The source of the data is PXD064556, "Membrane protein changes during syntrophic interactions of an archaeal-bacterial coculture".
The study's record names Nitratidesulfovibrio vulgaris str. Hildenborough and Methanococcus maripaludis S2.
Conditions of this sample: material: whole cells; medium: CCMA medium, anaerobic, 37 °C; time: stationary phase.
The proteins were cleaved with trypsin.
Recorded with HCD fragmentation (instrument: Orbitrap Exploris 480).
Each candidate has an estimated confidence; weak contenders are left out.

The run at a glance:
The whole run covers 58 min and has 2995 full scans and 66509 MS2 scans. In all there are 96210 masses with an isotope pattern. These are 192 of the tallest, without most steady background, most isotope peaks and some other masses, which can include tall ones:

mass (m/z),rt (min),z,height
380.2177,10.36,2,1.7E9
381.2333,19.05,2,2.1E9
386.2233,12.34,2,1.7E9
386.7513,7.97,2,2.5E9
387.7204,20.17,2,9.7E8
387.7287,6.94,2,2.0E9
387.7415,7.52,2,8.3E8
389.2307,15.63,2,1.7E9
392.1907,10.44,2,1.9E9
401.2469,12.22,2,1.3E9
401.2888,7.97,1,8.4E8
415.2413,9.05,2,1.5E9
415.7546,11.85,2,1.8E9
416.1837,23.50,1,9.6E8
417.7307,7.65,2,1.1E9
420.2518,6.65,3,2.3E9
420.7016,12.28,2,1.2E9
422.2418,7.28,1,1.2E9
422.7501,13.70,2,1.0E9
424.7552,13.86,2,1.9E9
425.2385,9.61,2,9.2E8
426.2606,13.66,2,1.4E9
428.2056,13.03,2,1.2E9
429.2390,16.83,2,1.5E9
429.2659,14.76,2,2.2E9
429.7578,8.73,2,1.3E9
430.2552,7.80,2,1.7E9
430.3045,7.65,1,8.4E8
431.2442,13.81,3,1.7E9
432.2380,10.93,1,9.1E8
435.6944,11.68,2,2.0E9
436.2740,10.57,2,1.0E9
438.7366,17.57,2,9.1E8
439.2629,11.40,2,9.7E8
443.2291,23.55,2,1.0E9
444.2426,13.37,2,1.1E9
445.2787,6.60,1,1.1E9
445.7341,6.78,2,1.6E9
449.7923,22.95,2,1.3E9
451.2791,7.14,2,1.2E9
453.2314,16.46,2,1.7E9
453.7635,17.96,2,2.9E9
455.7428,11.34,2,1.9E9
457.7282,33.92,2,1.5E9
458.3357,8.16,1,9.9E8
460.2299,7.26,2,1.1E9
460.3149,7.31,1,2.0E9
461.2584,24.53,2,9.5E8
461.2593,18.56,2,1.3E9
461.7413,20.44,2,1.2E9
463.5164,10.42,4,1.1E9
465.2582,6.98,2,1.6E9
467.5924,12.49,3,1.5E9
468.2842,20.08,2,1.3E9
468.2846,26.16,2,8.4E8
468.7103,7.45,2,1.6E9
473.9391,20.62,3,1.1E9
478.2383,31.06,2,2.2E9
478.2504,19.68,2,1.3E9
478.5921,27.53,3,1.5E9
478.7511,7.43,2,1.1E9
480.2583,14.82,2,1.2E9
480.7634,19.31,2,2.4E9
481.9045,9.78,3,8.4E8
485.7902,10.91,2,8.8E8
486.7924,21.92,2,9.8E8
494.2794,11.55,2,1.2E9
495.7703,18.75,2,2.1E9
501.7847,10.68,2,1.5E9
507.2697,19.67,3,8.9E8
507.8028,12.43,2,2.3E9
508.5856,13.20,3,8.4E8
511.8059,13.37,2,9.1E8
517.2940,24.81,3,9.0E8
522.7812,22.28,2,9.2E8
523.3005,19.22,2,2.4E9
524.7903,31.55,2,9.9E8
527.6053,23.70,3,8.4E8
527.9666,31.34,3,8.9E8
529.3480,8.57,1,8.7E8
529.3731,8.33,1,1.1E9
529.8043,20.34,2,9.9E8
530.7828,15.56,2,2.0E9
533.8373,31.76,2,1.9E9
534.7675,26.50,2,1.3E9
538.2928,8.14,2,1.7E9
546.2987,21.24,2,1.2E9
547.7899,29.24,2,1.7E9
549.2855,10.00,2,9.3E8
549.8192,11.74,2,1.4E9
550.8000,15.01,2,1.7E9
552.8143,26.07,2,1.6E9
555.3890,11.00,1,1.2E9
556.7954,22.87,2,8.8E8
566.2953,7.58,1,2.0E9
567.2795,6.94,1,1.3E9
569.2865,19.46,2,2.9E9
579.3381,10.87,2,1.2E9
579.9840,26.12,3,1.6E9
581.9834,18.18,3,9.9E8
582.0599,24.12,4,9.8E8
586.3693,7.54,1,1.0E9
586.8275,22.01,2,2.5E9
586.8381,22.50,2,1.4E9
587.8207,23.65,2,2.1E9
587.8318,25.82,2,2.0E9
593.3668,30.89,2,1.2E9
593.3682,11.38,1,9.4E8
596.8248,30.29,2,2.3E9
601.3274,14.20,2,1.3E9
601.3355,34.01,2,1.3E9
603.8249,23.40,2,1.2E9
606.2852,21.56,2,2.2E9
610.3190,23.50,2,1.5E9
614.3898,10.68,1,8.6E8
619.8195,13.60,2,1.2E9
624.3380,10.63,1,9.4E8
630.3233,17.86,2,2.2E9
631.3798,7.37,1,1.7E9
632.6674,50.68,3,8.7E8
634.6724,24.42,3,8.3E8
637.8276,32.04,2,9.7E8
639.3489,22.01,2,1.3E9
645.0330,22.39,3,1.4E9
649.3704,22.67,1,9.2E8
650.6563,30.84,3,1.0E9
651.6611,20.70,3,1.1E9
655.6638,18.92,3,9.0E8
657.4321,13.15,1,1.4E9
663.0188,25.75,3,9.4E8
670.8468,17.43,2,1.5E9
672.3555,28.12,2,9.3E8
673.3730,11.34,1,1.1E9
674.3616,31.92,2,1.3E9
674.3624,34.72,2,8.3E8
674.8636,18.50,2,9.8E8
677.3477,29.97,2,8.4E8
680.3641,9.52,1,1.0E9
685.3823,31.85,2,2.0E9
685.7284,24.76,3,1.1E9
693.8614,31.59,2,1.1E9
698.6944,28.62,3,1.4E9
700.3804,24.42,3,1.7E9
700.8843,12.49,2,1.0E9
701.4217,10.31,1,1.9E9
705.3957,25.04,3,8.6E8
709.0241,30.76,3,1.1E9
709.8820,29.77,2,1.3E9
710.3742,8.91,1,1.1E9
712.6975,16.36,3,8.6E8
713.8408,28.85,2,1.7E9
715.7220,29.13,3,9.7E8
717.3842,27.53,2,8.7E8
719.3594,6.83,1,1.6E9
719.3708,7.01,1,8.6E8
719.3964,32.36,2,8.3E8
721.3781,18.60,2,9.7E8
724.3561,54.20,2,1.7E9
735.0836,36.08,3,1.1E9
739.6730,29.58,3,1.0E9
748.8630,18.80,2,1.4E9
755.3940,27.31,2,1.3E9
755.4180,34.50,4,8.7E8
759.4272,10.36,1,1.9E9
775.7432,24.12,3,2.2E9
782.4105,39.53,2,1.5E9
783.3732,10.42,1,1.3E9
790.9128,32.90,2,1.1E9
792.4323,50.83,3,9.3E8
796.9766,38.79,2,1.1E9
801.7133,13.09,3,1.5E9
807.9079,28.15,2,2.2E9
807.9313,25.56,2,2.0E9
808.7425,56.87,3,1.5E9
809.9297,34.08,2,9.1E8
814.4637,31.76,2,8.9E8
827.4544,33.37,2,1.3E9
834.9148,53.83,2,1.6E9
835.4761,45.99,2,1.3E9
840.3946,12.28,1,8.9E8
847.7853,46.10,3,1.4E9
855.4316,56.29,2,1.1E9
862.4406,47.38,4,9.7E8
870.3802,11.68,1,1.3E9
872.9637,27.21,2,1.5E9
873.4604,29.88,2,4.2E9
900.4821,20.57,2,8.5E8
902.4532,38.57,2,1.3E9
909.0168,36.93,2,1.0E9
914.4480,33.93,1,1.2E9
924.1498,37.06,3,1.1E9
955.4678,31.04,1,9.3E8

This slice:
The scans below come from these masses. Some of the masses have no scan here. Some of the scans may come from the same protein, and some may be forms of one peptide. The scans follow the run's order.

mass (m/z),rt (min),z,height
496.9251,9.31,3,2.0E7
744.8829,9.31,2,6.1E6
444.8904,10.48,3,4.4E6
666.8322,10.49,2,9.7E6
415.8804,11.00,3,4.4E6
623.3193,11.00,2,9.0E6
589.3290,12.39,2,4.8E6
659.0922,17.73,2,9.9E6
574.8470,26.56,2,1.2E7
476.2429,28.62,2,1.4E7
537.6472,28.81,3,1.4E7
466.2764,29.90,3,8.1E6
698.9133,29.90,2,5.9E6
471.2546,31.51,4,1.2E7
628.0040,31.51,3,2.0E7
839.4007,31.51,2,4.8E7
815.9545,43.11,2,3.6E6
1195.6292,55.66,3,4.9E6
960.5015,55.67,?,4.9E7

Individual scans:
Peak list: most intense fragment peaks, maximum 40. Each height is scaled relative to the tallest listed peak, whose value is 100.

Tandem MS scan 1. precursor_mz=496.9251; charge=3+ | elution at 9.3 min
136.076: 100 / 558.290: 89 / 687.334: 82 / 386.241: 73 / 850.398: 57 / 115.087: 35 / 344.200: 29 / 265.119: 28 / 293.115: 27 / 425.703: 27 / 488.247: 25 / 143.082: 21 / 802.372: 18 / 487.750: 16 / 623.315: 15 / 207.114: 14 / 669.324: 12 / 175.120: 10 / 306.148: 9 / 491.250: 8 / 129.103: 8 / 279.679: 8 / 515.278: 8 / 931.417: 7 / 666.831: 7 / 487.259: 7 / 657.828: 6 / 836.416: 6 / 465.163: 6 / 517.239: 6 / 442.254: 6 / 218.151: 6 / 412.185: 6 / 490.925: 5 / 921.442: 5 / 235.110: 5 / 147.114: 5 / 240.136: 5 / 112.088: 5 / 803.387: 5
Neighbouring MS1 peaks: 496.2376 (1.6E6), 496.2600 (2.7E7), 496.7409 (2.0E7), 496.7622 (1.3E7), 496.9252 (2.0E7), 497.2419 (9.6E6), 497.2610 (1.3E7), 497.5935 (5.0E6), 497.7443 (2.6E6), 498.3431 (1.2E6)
Possible identities:
#1 SRSEGLGDEVQRR | almost certain, 99%
Source protein: Glutamyl-tRNA(Gln) amidotransferase subunit A (gatA, Q72DX1, Nitratidesulfovibrio vulgaris)
Annotation:
- y1 +R, 175.120
- y4++ +VQR, 279.679
- y5++ +E, 344.200
- y9++, 515.278
- y11++ +SE, 623.315
- b5, 517.239
- b8 +LGD, 802.372
- b9 +E, 931.417
- b12++ +VQR, 657.828
- y3-NH3, 442.254
- p-H2O+++, 490.925
- p-NH3+++, 491.250
- R-NH3 immonium, 112.088
Probably co-isolated: AAYEGDPAAK (2+), giving b2 143.082, y1 147.114, y2 218.151, b3 306.148, y4 386.241, y6 558.290, y7 687.334, y8 850.398

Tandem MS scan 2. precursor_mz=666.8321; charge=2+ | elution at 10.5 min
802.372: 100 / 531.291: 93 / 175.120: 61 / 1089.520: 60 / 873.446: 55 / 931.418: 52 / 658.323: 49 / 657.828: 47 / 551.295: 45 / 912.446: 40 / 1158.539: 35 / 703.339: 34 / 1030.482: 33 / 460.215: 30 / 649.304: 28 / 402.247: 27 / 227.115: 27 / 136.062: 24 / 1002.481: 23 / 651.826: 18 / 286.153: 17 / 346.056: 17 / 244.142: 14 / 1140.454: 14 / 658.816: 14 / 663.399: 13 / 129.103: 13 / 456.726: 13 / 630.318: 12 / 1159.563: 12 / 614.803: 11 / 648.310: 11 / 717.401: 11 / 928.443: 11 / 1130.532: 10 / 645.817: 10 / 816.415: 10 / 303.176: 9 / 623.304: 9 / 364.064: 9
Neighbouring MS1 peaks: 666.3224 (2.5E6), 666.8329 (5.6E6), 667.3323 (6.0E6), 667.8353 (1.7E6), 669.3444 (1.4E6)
Compared with scan 1, this peptide measures about 156.10 Da lighter. Recurring here: scan 1's b8, b9 and y1.
Possible identities:
#1 SRSEGLGDEVQR | almost certain, 99%
Source protein: Glutamyl-tRNA(Gln) amidotransferase subunit A (gatA, Q72DX1, Nitratidesulfovibrio vulgaris)
Annotation:
- y1 +R, 175.120
- y2 +Q, 303.176
- y3 +V, 402.247
- y4 +E, 531.291
- y6 +GD, 703.339
- y7 +L, 816.415
- y8 +G, 873.446
- y9 +E, 1002.481
- y10 +S, 1089.520
- b2 +SR, 244.142
- b4 +SE, 460.215
- b6 +GL, 630.318
- b8 +GD, 802.372
- b9 +E, 931.418
- b10 +V, 1030.482
- b11 +Q, 1158.539
- y2-NH3, 286.153
- y11-NH3++, 614.803
- b2-NH3, 227.115
- p-H2O++, 657.828
- p-NH3++, 658.323

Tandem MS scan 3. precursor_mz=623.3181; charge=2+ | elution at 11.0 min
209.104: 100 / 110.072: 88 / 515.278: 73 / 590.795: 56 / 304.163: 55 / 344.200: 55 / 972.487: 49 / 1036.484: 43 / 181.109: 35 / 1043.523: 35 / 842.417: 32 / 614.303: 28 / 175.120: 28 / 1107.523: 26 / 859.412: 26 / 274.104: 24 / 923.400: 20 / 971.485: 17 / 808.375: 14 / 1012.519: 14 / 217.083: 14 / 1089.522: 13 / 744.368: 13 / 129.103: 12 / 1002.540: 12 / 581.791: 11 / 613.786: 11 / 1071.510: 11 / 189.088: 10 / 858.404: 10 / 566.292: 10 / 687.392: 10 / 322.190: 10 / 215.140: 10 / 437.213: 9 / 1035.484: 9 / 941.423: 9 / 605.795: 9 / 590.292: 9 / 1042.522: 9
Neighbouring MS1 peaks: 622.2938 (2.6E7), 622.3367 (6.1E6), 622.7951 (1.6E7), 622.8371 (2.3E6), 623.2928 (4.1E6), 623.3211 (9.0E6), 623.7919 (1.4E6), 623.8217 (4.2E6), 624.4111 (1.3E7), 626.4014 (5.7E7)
Relative to scan 1, this peptide measures about 243.13 Da lighter. The peaks in common include that scan's y1, y5++ and y9++. Moved by the same mass: scan 1's b5 to 274.104 (b3 here).
Possible identities:
#1 SEGLGDEVQRR | highly likely, 90%
Source protein: Glutamyl-tRNA(Gln) amidotransferase subunit A (gatA, Q72DX1, Nitratidesulfovibrio vulgaris)
Annotation:
- y1 +R, 175.120
- y5, 687.392
- y5++, 344.200
- y9++, 515.278
- b2 +SE, 217.083
- b3 +G, 274.104
- b10, 1071.510
- y7-NH3, 842.417
- y9-NH3, 1012.519
- a2, 189.088
- a10, 1043.523

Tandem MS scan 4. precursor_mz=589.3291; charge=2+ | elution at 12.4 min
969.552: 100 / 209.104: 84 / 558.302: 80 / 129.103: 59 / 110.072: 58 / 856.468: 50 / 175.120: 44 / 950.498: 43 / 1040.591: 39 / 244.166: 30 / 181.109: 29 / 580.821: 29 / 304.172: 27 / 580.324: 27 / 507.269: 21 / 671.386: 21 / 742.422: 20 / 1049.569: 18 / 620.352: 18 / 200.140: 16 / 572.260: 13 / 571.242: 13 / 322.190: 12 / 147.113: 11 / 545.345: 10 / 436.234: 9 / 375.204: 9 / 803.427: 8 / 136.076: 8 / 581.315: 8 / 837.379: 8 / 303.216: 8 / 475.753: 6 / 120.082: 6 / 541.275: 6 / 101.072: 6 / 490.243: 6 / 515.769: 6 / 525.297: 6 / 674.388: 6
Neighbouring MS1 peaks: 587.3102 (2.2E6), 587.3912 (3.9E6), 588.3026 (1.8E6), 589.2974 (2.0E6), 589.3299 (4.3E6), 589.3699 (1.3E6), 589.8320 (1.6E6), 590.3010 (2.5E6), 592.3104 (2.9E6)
Possible identities:
#1 HALNAIPGSAAR | almost certain, 99%
Source protein: histidine kinase (DVU_0743, Q72E36, Nitratidesulfovibrio vulgaris)
Annotation:
- y1 +R, 175.120
- y6, 558.302
- y7 +I, 671.386
- y8 +A, 742.422
- y9 +N, 856.468
- y10 +L, 969.552
- y11 +A, 1040.591
- b2 +HA, 209.104
- b3 +L, 322.190
- b4 +N, 436.234
- b5 +A, 507.269
- b6 +I, 620.352
- y6-NH3, 541.275
- b5-NH3, 490.243
- a2, 181.109
- p-H2O++, 580.324
- p-NH3++, 580.821
- H immonium, 110.072

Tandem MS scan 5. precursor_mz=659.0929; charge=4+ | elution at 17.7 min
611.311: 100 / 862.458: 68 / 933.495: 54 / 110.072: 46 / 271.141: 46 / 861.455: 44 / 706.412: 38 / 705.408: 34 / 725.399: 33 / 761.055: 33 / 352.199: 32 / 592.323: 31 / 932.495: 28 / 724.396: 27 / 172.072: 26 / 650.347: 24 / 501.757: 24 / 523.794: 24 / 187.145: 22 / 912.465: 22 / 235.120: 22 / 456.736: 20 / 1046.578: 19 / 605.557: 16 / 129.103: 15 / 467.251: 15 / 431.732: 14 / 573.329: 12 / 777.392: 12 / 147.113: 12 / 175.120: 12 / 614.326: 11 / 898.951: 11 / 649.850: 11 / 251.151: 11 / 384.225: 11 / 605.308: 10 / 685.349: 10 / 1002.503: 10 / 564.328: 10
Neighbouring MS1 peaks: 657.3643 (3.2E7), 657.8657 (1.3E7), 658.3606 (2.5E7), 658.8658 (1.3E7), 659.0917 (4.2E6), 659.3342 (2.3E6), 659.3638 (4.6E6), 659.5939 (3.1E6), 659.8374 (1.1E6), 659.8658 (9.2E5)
Possible identities: not identified
Several fragments fit a peptide of similar m/z: GNVLAHIPAHMR (2+), giving b2 172.072, y1 175.120, b3 271.141, b4 384.225, b6 592.323, y5 611.311, b7 705.408, y6 724.396, y7 861.455, y8 932.495

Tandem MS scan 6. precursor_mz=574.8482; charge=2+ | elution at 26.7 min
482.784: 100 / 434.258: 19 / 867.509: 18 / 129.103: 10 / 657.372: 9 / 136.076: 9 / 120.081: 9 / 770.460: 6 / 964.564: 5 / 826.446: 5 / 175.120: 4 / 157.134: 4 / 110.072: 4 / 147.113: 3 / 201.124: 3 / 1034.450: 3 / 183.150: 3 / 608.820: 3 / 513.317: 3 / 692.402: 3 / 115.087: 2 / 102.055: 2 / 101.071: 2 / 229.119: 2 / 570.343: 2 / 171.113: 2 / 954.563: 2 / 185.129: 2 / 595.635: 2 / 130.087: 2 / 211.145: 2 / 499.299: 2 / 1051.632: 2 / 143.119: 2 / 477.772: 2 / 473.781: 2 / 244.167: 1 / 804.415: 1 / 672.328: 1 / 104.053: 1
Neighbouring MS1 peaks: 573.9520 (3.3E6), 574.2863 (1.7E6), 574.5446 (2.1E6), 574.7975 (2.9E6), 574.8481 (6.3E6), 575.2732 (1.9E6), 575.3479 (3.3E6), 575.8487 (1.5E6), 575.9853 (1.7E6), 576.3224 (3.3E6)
Possible identities:
#1 ALPPLGSPAGLR | almost certain, 99%
Source protein: Glutamyl-tRNA(Gln) amidotransferase subunit A (gatA, Q72DX1, Nitratidesulfovibrio vulgaris)
Annotation:
- y1 +R, 175.120
- y5, 513.317
- y7 +GS, 657.372
- y8 +L, 770.460
- y9 +P, 867.509
- y9++, 434.258
- y10 +P, 964.564
- y10++, 482.784
- b2 +AL, 185.129
- y10-H2O++, 473.781
- a2, 157.134
- int(LG-CO), 143.119
- int(LG), 171.113
- int(LP-CO), 183.150
- int(LP), 211.145

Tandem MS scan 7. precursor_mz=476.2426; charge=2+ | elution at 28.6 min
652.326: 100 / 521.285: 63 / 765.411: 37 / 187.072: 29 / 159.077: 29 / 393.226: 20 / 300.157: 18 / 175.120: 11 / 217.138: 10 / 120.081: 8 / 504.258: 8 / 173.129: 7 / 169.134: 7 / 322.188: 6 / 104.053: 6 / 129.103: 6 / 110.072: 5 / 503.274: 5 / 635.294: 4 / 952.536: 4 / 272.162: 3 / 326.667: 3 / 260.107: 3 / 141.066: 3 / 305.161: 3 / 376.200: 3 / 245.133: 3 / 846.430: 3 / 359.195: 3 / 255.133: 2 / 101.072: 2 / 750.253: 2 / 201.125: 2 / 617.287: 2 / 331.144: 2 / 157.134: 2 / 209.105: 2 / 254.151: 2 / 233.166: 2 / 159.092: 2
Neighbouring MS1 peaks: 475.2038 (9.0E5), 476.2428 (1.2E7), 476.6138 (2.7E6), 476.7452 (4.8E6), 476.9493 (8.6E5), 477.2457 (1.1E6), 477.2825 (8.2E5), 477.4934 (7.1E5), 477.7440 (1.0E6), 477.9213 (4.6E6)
Possible identities:
#1 DALMQAFR | almost certain, 99%
Source protein: Ribonuclease R (rnr, Q728Y5, Nitratidesulfovibrio vulgaris)
Annotation:
- y1 +R, 175.120
- y2 +F, 322.188
- y3 +A, 393.226
- y4 +Q, 521.285
- y5 +M, 652.326
- y5++, 326.667
- y6 +L, 765.411
- b2 +DA, 187.072
- b3 +L, 300.157
- y2-NH3, 305.161
- y3-NH3, 376.200
- y4-H2O, 503.274
- y4-NH3, 504.258
- y5-NH3, 635.294
- a2, 159.077
- a3, 272.162
- int(LM-CO), 217.138
- int(LM), 245.133
- int(MQ), 260.107
- int(MQA), 331.144
- Q immonium, 101.072
- M immonium, 104.053
- F immonium, 120.081

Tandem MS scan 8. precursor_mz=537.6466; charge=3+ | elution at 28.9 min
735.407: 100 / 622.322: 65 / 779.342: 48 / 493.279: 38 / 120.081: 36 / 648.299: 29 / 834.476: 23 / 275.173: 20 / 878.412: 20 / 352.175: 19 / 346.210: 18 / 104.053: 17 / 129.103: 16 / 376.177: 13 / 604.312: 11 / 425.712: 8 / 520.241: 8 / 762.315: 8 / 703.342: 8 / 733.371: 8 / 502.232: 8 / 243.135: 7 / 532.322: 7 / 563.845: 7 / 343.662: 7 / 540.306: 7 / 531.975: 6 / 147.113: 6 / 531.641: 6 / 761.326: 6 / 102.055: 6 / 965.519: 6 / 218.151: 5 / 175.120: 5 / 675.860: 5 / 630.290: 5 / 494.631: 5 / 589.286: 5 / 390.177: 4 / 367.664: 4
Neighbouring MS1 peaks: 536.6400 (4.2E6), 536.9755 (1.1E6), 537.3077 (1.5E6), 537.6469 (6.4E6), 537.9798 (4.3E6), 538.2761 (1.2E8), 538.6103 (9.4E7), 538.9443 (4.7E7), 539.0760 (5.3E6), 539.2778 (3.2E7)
Possible identities:
#1 EAQRPLRLDMLLR | highly likely, 90%
Source protein: Ribonuclease R (rnr, Q728Y5, Nitratidesulfovibrio vulgaris)
Annotation:
- y1 +R, 175.120
- y4 +MLL, 532.322
- y9++, 563.845
- y12+++ +AQR, 494.631
- b9++, 540.306
- a1, 102.055
- p-H2O+++, 531.641
- p-NH3+++, 531.975
- M immonium, 104.053
Probably co-isolated: FDKEQMVIEFAGAK (3+), giving y1 147.113, y2 218.151, y3 275.173, y4 346.210, y5 493.279, b4 520.241, y6 622.322, b5 648.299, y7 735.407, b6 779.342, y8 834.476, b7 878.412

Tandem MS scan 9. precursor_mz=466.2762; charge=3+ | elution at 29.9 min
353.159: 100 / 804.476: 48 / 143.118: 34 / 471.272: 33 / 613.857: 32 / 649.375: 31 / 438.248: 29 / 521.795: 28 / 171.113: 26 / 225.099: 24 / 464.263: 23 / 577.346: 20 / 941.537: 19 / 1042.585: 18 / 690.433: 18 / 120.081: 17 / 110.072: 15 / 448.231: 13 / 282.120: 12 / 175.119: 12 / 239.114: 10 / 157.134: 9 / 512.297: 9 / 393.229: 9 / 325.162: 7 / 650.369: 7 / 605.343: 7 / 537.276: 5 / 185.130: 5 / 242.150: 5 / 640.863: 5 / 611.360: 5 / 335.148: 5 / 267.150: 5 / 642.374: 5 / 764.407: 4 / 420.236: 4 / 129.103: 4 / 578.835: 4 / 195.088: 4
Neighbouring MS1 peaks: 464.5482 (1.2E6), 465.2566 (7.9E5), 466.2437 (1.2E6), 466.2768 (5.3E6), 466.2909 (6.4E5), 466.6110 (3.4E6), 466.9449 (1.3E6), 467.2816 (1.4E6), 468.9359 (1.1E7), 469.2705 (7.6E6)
Possible identities:
#1 VAAITHNLLAFAR | almost certain, 99%
Source protein: histidine kinase (DVU_0743, Q72E36, Nitratidesulfovibrio vulgaris)
Annotation:
- y1 +R, 175.119
- y3 +FA, 393.229
- y4 +A, 464.263
- y5 +L, 577.346
- y6 +L, 690.433
- y7 +N, 804.476
- y8 +H, 941.537
- y8++, 471.272
- y9 +T, 1042.585
- y9++, 521.795
- y11++ +AI, 613.857
- y12++ +A, 649.375
- b2 +VA, 171.113
- b3 +A, 242.150
- y11-NH3++, 605.343
- y12-NH3++, 640.863
- a2, 143.118
- int(AI-CO), 157.134
- int(AI), 185.130
- int(TH), 239.114
- int(THN-H2O), 335.148
- int(THN), 353.159
- H immonium, 110.072
- F immonium, 120.081

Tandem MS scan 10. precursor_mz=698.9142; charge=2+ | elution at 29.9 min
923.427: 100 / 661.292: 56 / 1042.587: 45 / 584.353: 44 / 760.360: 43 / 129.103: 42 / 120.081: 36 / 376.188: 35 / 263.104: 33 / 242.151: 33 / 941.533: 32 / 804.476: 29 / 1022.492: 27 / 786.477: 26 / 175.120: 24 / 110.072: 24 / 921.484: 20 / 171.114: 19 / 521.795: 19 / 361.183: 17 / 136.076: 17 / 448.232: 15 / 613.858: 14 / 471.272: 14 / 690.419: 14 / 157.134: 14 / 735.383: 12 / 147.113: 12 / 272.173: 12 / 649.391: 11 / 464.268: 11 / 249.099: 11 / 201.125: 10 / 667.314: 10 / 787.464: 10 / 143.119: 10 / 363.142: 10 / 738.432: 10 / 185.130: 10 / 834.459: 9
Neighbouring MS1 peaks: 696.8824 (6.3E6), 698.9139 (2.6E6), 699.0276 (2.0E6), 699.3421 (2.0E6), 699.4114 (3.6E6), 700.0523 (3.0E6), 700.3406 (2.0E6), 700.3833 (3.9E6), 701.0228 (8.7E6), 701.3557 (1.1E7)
Same neutral mass as scan 9, at another charge and at about the same time. Recurring here: scan 9's y1, y4, y7, y8, y8++, y9, y9++ and y11++.
Possible identities:
#1 VAAITHNLLAFAR | almost certain, 99%
Source protein: histidine kinase (DVU_0743, Q72E36, Nitratidesulfovibrio vulgaris)
Annotation:
- y1 +R, 175.120
- y4 +AFA, 464.268
- y7 +NLL, 804.476
- y8 +H, 941.533
- y8++, 471.272
- y9 +T, 1042.587
- y9++, 521.795
- y11++ +AI, 613.858
- b2 +VA, 171.114
- b3 +A, 242.151
- a2, 143.119
- H immonium, 110.072
- F immonium, 120.081

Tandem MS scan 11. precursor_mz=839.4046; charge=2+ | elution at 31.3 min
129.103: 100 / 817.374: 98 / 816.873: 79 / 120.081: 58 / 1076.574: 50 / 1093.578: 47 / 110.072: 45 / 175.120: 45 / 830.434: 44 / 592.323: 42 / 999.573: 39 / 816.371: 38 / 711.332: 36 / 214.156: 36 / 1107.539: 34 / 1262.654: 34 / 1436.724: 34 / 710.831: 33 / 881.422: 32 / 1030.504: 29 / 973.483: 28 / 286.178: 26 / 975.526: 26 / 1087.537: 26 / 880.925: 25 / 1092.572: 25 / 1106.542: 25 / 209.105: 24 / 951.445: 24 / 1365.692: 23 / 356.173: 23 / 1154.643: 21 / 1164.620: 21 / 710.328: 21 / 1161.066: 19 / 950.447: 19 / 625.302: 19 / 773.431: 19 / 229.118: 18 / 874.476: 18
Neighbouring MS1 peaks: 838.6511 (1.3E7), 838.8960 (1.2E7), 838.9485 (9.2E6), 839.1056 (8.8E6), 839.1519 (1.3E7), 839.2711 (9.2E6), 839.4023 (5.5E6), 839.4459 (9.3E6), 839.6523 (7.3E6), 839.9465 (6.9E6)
Possible identities: none found

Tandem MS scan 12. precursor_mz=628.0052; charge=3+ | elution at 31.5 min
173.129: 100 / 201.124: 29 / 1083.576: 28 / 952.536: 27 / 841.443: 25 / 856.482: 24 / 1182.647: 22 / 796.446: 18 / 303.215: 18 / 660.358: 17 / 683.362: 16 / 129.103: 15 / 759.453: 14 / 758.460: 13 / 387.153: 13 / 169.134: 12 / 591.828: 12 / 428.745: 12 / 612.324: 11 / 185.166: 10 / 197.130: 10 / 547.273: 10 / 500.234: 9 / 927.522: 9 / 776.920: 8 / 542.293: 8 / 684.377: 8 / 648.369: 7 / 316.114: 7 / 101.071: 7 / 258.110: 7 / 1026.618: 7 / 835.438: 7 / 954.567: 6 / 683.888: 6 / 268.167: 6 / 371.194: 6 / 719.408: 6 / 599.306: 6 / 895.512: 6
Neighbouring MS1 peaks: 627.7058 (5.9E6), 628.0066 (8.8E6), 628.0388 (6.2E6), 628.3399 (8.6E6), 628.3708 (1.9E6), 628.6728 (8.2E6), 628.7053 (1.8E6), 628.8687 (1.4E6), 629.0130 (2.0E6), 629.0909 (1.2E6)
Possible identities:
#1 TVEDAAIVMGVIAGHDKR | almost certain, 99%
Source protein: Glutamyl-tRNA(Gln) amidotransferase subunit A (gatA, Q72DX1, Nitratidesulfovibrio vulgaris)
Annotation:
- y2 +KR, 303.215
- y5 +GHD, 612.324
- y6 +A, 683.362
- y7 +I, 796.446
- y8 +V, 895.512
- y9 +G, 952.536
- y10 +M, 1083.576
- y10++, 542.293
- y11 +V, 1182.647
- y11++, 591.828
- y12++ +I, 648.369
- y13++ +A, 683.888
- y14++ +A, 719.408
- y15++ +D, 776.920
- y16++ +E, 841.443
- b2 +TV, 201.124
- a2, 173.129
- int(DAA), 258.110
- int(EDA), 316.114
- int(DAAI), 371.194
- int(EDAA), 387.153
Probably co-isolated: VKFAAGIAPVAPVIGDDLK (3+), giving y5 547.273, y6 660.358, b8 758.460, y8 856.482, y9 927.522

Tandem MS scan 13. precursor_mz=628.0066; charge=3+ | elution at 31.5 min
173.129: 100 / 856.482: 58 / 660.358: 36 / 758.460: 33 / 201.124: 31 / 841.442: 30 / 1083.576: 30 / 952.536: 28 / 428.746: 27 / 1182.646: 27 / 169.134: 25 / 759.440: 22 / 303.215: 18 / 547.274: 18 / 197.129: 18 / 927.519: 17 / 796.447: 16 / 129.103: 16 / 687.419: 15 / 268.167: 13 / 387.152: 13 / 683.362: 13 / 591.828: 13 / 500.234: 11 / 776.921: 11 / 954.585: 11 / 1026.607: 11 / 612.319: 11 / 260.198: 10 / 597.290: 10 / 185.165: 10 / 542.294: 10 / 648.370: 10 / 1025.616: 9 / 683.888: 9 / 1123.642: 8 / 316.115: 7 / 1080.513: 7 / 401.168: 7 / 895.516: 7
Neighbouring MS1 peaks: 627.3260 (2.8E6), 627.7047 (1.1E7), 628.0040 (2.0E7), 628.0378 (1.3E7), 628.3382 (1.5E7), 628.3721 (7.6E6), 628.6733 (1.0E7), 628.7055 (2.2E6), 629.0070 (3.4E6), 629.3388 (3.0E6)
The same precursor as scan 12 and at about the same time. Shared peaks include scan 12's y10, y10++, y11, y11++, y12++, y13++, y15++ and y16++.
Possible identities:
#1 TVEDAAIVMGVIAGHDKR | almost certain, 99%
Source protein: Glutamyl-tRNA(Gln) amidotransferase subunit A (gatA, Q72DX1, Nitratidesulfovibrio vulgaris)
Annotation:
- y2 +KR, 303.215
- y5 +GHD, 612.319
- y6 +A, 683.362
- y7 +I, 796.447
- y8 +V, 895.516
- y9 +G, 952.536
- y10 +M, 1083.576
- y10++, 542.294
- y11 +V, 1182.646
- y11++, 591.828
- y12++ +I, 648.370
- y13++ +A, 683.888
- y15++ +DA, 776.921
- y16++ +E, 841.442
- b2 +TV, 201.124
- a2, 173.129
- int(EDA), 316.115
- int(EDAA), 387.152
Probably co-isolated: VKFAAGIAPVAPVIGDDLK (3+), giving y2 260.198, y5 547.274, y6 660.358, b7 687.419, b8 758.460, y8 856.482, y9 927.519, b10 954.585, b11 1025.616, y11 1123.642

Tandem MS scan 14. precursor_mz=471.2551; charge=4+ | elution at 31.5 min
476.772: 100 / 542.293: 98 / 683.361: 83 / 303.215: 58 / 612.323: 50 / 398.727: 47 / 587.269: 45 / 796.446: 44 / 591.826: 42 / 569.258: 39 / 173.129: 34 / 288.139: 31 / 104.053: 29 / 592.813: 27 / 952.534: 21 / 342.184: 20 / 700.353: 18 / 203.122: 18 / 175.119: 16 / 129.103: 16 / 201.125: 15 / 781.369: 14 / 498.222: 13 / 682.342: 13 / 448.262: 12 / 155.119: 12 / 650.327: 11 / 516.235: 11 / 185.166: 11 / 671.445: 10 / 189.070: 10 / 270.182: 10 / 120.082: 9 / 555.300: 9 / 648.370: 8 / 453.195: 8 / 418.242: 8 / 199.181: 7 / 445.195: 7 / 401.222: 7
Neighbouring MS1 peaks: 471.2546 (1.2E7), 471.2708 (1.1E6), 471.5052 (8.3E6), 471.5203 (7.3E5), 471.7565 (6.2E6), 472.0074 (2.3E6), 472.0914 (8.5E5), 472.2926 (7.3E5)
Same neutral mass as scan 12, in a different charge state and at about the same time. Shared peaks include scan 12's y2, y5, y6, y7, y9, y10++, y11++ and y12++.
Possible identities:
#1 TVEDAAIVMGVIAGHDKR | almost certain, 99%
Source protein: Glutamyl-tRNA(Gln) amidotransferase subunit A (gatA, Q72DX1, Nitratidesulfovibrio vulgaris)
Annotation:
- y1 +R, 175.119
- y2 +K, 303.215
- y3 +D, 418.242
- y4 +H, 555.300
- y5 +G, 612.323
- y6 +A, 683.361
- y6++, 342.184
- y7 +I, 796.446
- y7++, 398.727
- y8++ +V, 448.262
- y9 +G, 952.534
- y9++, 476.772
- y10++ +M, 542.293
- y11++ +V, 591.826
- y12++ +I, 648.370
- b2 +TV, 201.125
- b4 +ED, 445.195
- b5 +A, 516.235
- b6 +A, 587.269
- b7 +I, 700.353
- b5-H2O, 498.222
- b6-H2O, 569.258
- b7-H2O, 682.342
- a2, 173.129
- int(MG), 189.070
- int(GVI), 270.182
- int(VMG), 288.139
- int(IVMG), 401.222
- M immonium, 104.053

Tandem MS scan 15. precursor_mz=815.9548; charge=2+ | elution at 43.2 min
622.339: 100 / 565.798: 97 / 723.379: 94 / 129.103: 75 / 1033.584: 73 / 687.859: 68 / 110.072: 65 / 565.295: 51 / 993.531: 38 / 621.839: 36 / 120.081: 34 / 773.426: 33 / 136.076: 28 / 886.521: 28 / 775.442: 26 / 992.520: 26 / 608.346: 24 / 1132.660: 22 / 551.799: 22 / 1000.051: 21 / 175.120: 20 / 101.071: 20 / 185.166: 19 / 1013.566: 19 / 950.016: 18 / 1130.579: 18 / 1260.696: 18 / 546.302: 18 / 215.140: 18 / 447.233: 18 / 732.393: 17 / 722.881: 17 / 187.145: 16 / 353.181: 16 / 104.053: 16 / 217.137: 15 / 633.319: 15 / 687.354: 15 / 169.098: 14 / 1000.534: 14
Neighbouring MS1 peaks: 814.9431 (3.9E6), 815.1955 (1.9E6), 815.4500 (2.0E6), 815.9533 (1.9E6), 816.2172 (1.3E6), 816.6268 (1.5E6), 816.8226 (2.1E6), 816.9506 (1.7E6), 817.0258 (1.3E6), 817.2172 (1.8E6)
Possible identities:
#1 ELQQVFLNIVSNAR | almost certain, 99%
Source protein: histidine kinase (DVU_0743, Q72E36, Nitratidesulfovibrio vulgaris)
Annotation:
- y1 +R, 175.120
- y4 +SNA, 447.233
- y5 +V, 546.302
- y7 +NI, 773.426
- y8 +L, 886.521
- y9 +F, 1033.584
- y10 +V, 1132.660
- y11 +Q, 1260.696
- y11-NH3++, 622.339
- b3-H2O, 353.181
- a2, 215.140
- Q immonium, 101.071
- F immonium, 120.081

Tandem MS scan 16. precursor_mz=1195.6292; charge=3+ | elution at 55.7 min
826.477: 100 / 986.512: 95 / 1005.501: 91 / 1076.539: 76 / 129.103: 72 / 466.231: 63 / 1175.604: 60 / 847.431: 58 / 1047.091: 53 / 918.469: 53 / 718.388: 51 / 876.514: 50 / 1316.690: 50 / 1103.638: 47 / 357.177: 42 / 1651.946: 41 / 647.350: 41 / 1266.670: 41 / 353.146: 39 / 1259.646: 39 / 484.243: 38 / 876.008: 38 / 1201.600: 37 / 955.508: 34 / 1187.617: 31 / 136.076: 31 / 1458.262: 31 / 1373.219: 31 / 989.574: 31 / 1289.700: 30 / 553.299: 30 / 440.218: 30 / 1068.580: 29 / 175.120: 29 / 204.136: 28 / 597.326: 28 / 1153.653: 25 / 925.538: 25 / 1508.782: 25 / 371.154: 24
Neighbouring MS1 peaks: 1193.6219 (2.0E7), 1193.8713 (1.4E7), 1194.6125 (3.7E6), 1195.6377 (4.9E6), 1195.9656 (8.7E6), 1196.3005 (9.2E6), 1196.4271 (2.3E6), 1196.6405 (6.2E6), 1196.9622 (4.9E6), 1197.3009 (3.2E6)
Possible identities:
#1 DLGATIVDVALPHTPQSIAAYYIVASAEASSNLAR | highly likely, 90%
Source protein: Glutamyl-tRNA(Gln) amidotransferase subunit A (gatA, Q72DX1, Nitratidesulfovibrio vulgaris)
Annotation:
- y1 +R, 175.120
- y6, 647.350
- y7 +A, 718.388
- y8 +E, 847.431
- y9 +A, 918.469
- y10 +S, 1005.501
- y11 +A, 1076.539
- y12 +V, 1175.604
- y28++, 1458.262
- b4, 357.177
- b10, 955.508
- b5-H2O, 440.218
- b6-H2O, 553.299
- Y immonium, 136.076

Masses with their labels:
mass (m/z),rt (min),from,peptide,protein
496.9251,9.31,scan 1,SRSEGLGDEVQRR,gatA
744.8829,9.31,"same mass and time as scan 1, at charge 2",SRSEGLGDEVQRR,gatA
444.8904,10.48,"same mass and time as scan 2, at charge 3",SRSEGLGDEVQR,gatA
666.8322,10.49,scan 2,SRSEGLGDEVQR,gatA
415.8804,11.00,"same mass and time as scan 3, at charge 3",SEGLGDEVQRR,gatA
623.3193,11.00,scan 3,SEGLGDEVQRR,gatA
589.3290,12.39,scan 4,HALNAIPGSAAR,histidine kinase (Q72E36)
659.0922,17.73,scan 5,not assigned,-
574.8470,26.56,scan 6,ALPPLGSPAGLR,gatA
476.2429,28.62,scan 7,DALMQAFR,rnr
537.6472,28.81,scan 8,EAQRPLRLDMLLR,rnr
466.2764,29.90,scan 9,VAAITHNLLAFAR,histidine kinase (Q72E36)
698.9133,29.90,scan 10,VAAITHNLLAFAR,histidine kinase (Q72E36)
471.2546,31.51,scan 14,TVEDAAIVMGVIAGHDKR,gatA
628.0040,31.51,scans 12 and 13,TVEDAAIVMGVIAGHDKR,gatA
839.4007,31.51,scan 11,not assigned,-
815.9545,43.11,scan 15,ELQQVFLNIVSNAR,histidine kinase (Q72E36)
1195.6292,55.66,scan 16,DLGATIVDVALPHTPQSIAAYYIVASAEASSNLAR,gatA
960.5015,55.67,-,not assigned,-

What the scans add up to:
- Scans 1, 2, 3, 6, 12, 13, 14 and 16: 6 peptides of Glutamyl-tRNA(Gln) amidotransferase subunit A (gatA, Q72DX1, Nitratidesulfovibrio vulgaris). These scans cover residues 218-235, 290-324, 347-359 and 478-489 of its 489 residues.
- Scans 4, 9, 10 and 15: 3 peptides of histidine kinase (DVU_0743, Q72E36, Nitratidesulfovibrio vulgaris). These scans cover residues 480-492 and 544-569 of its 665 residues.
- Scans 7 and 8: 2 peptides of Ribonuclease R (rnr, Q728Y5, Nitratidesulfovibrio vulgaris). These scans cover residues 17-37 of its 886 residues.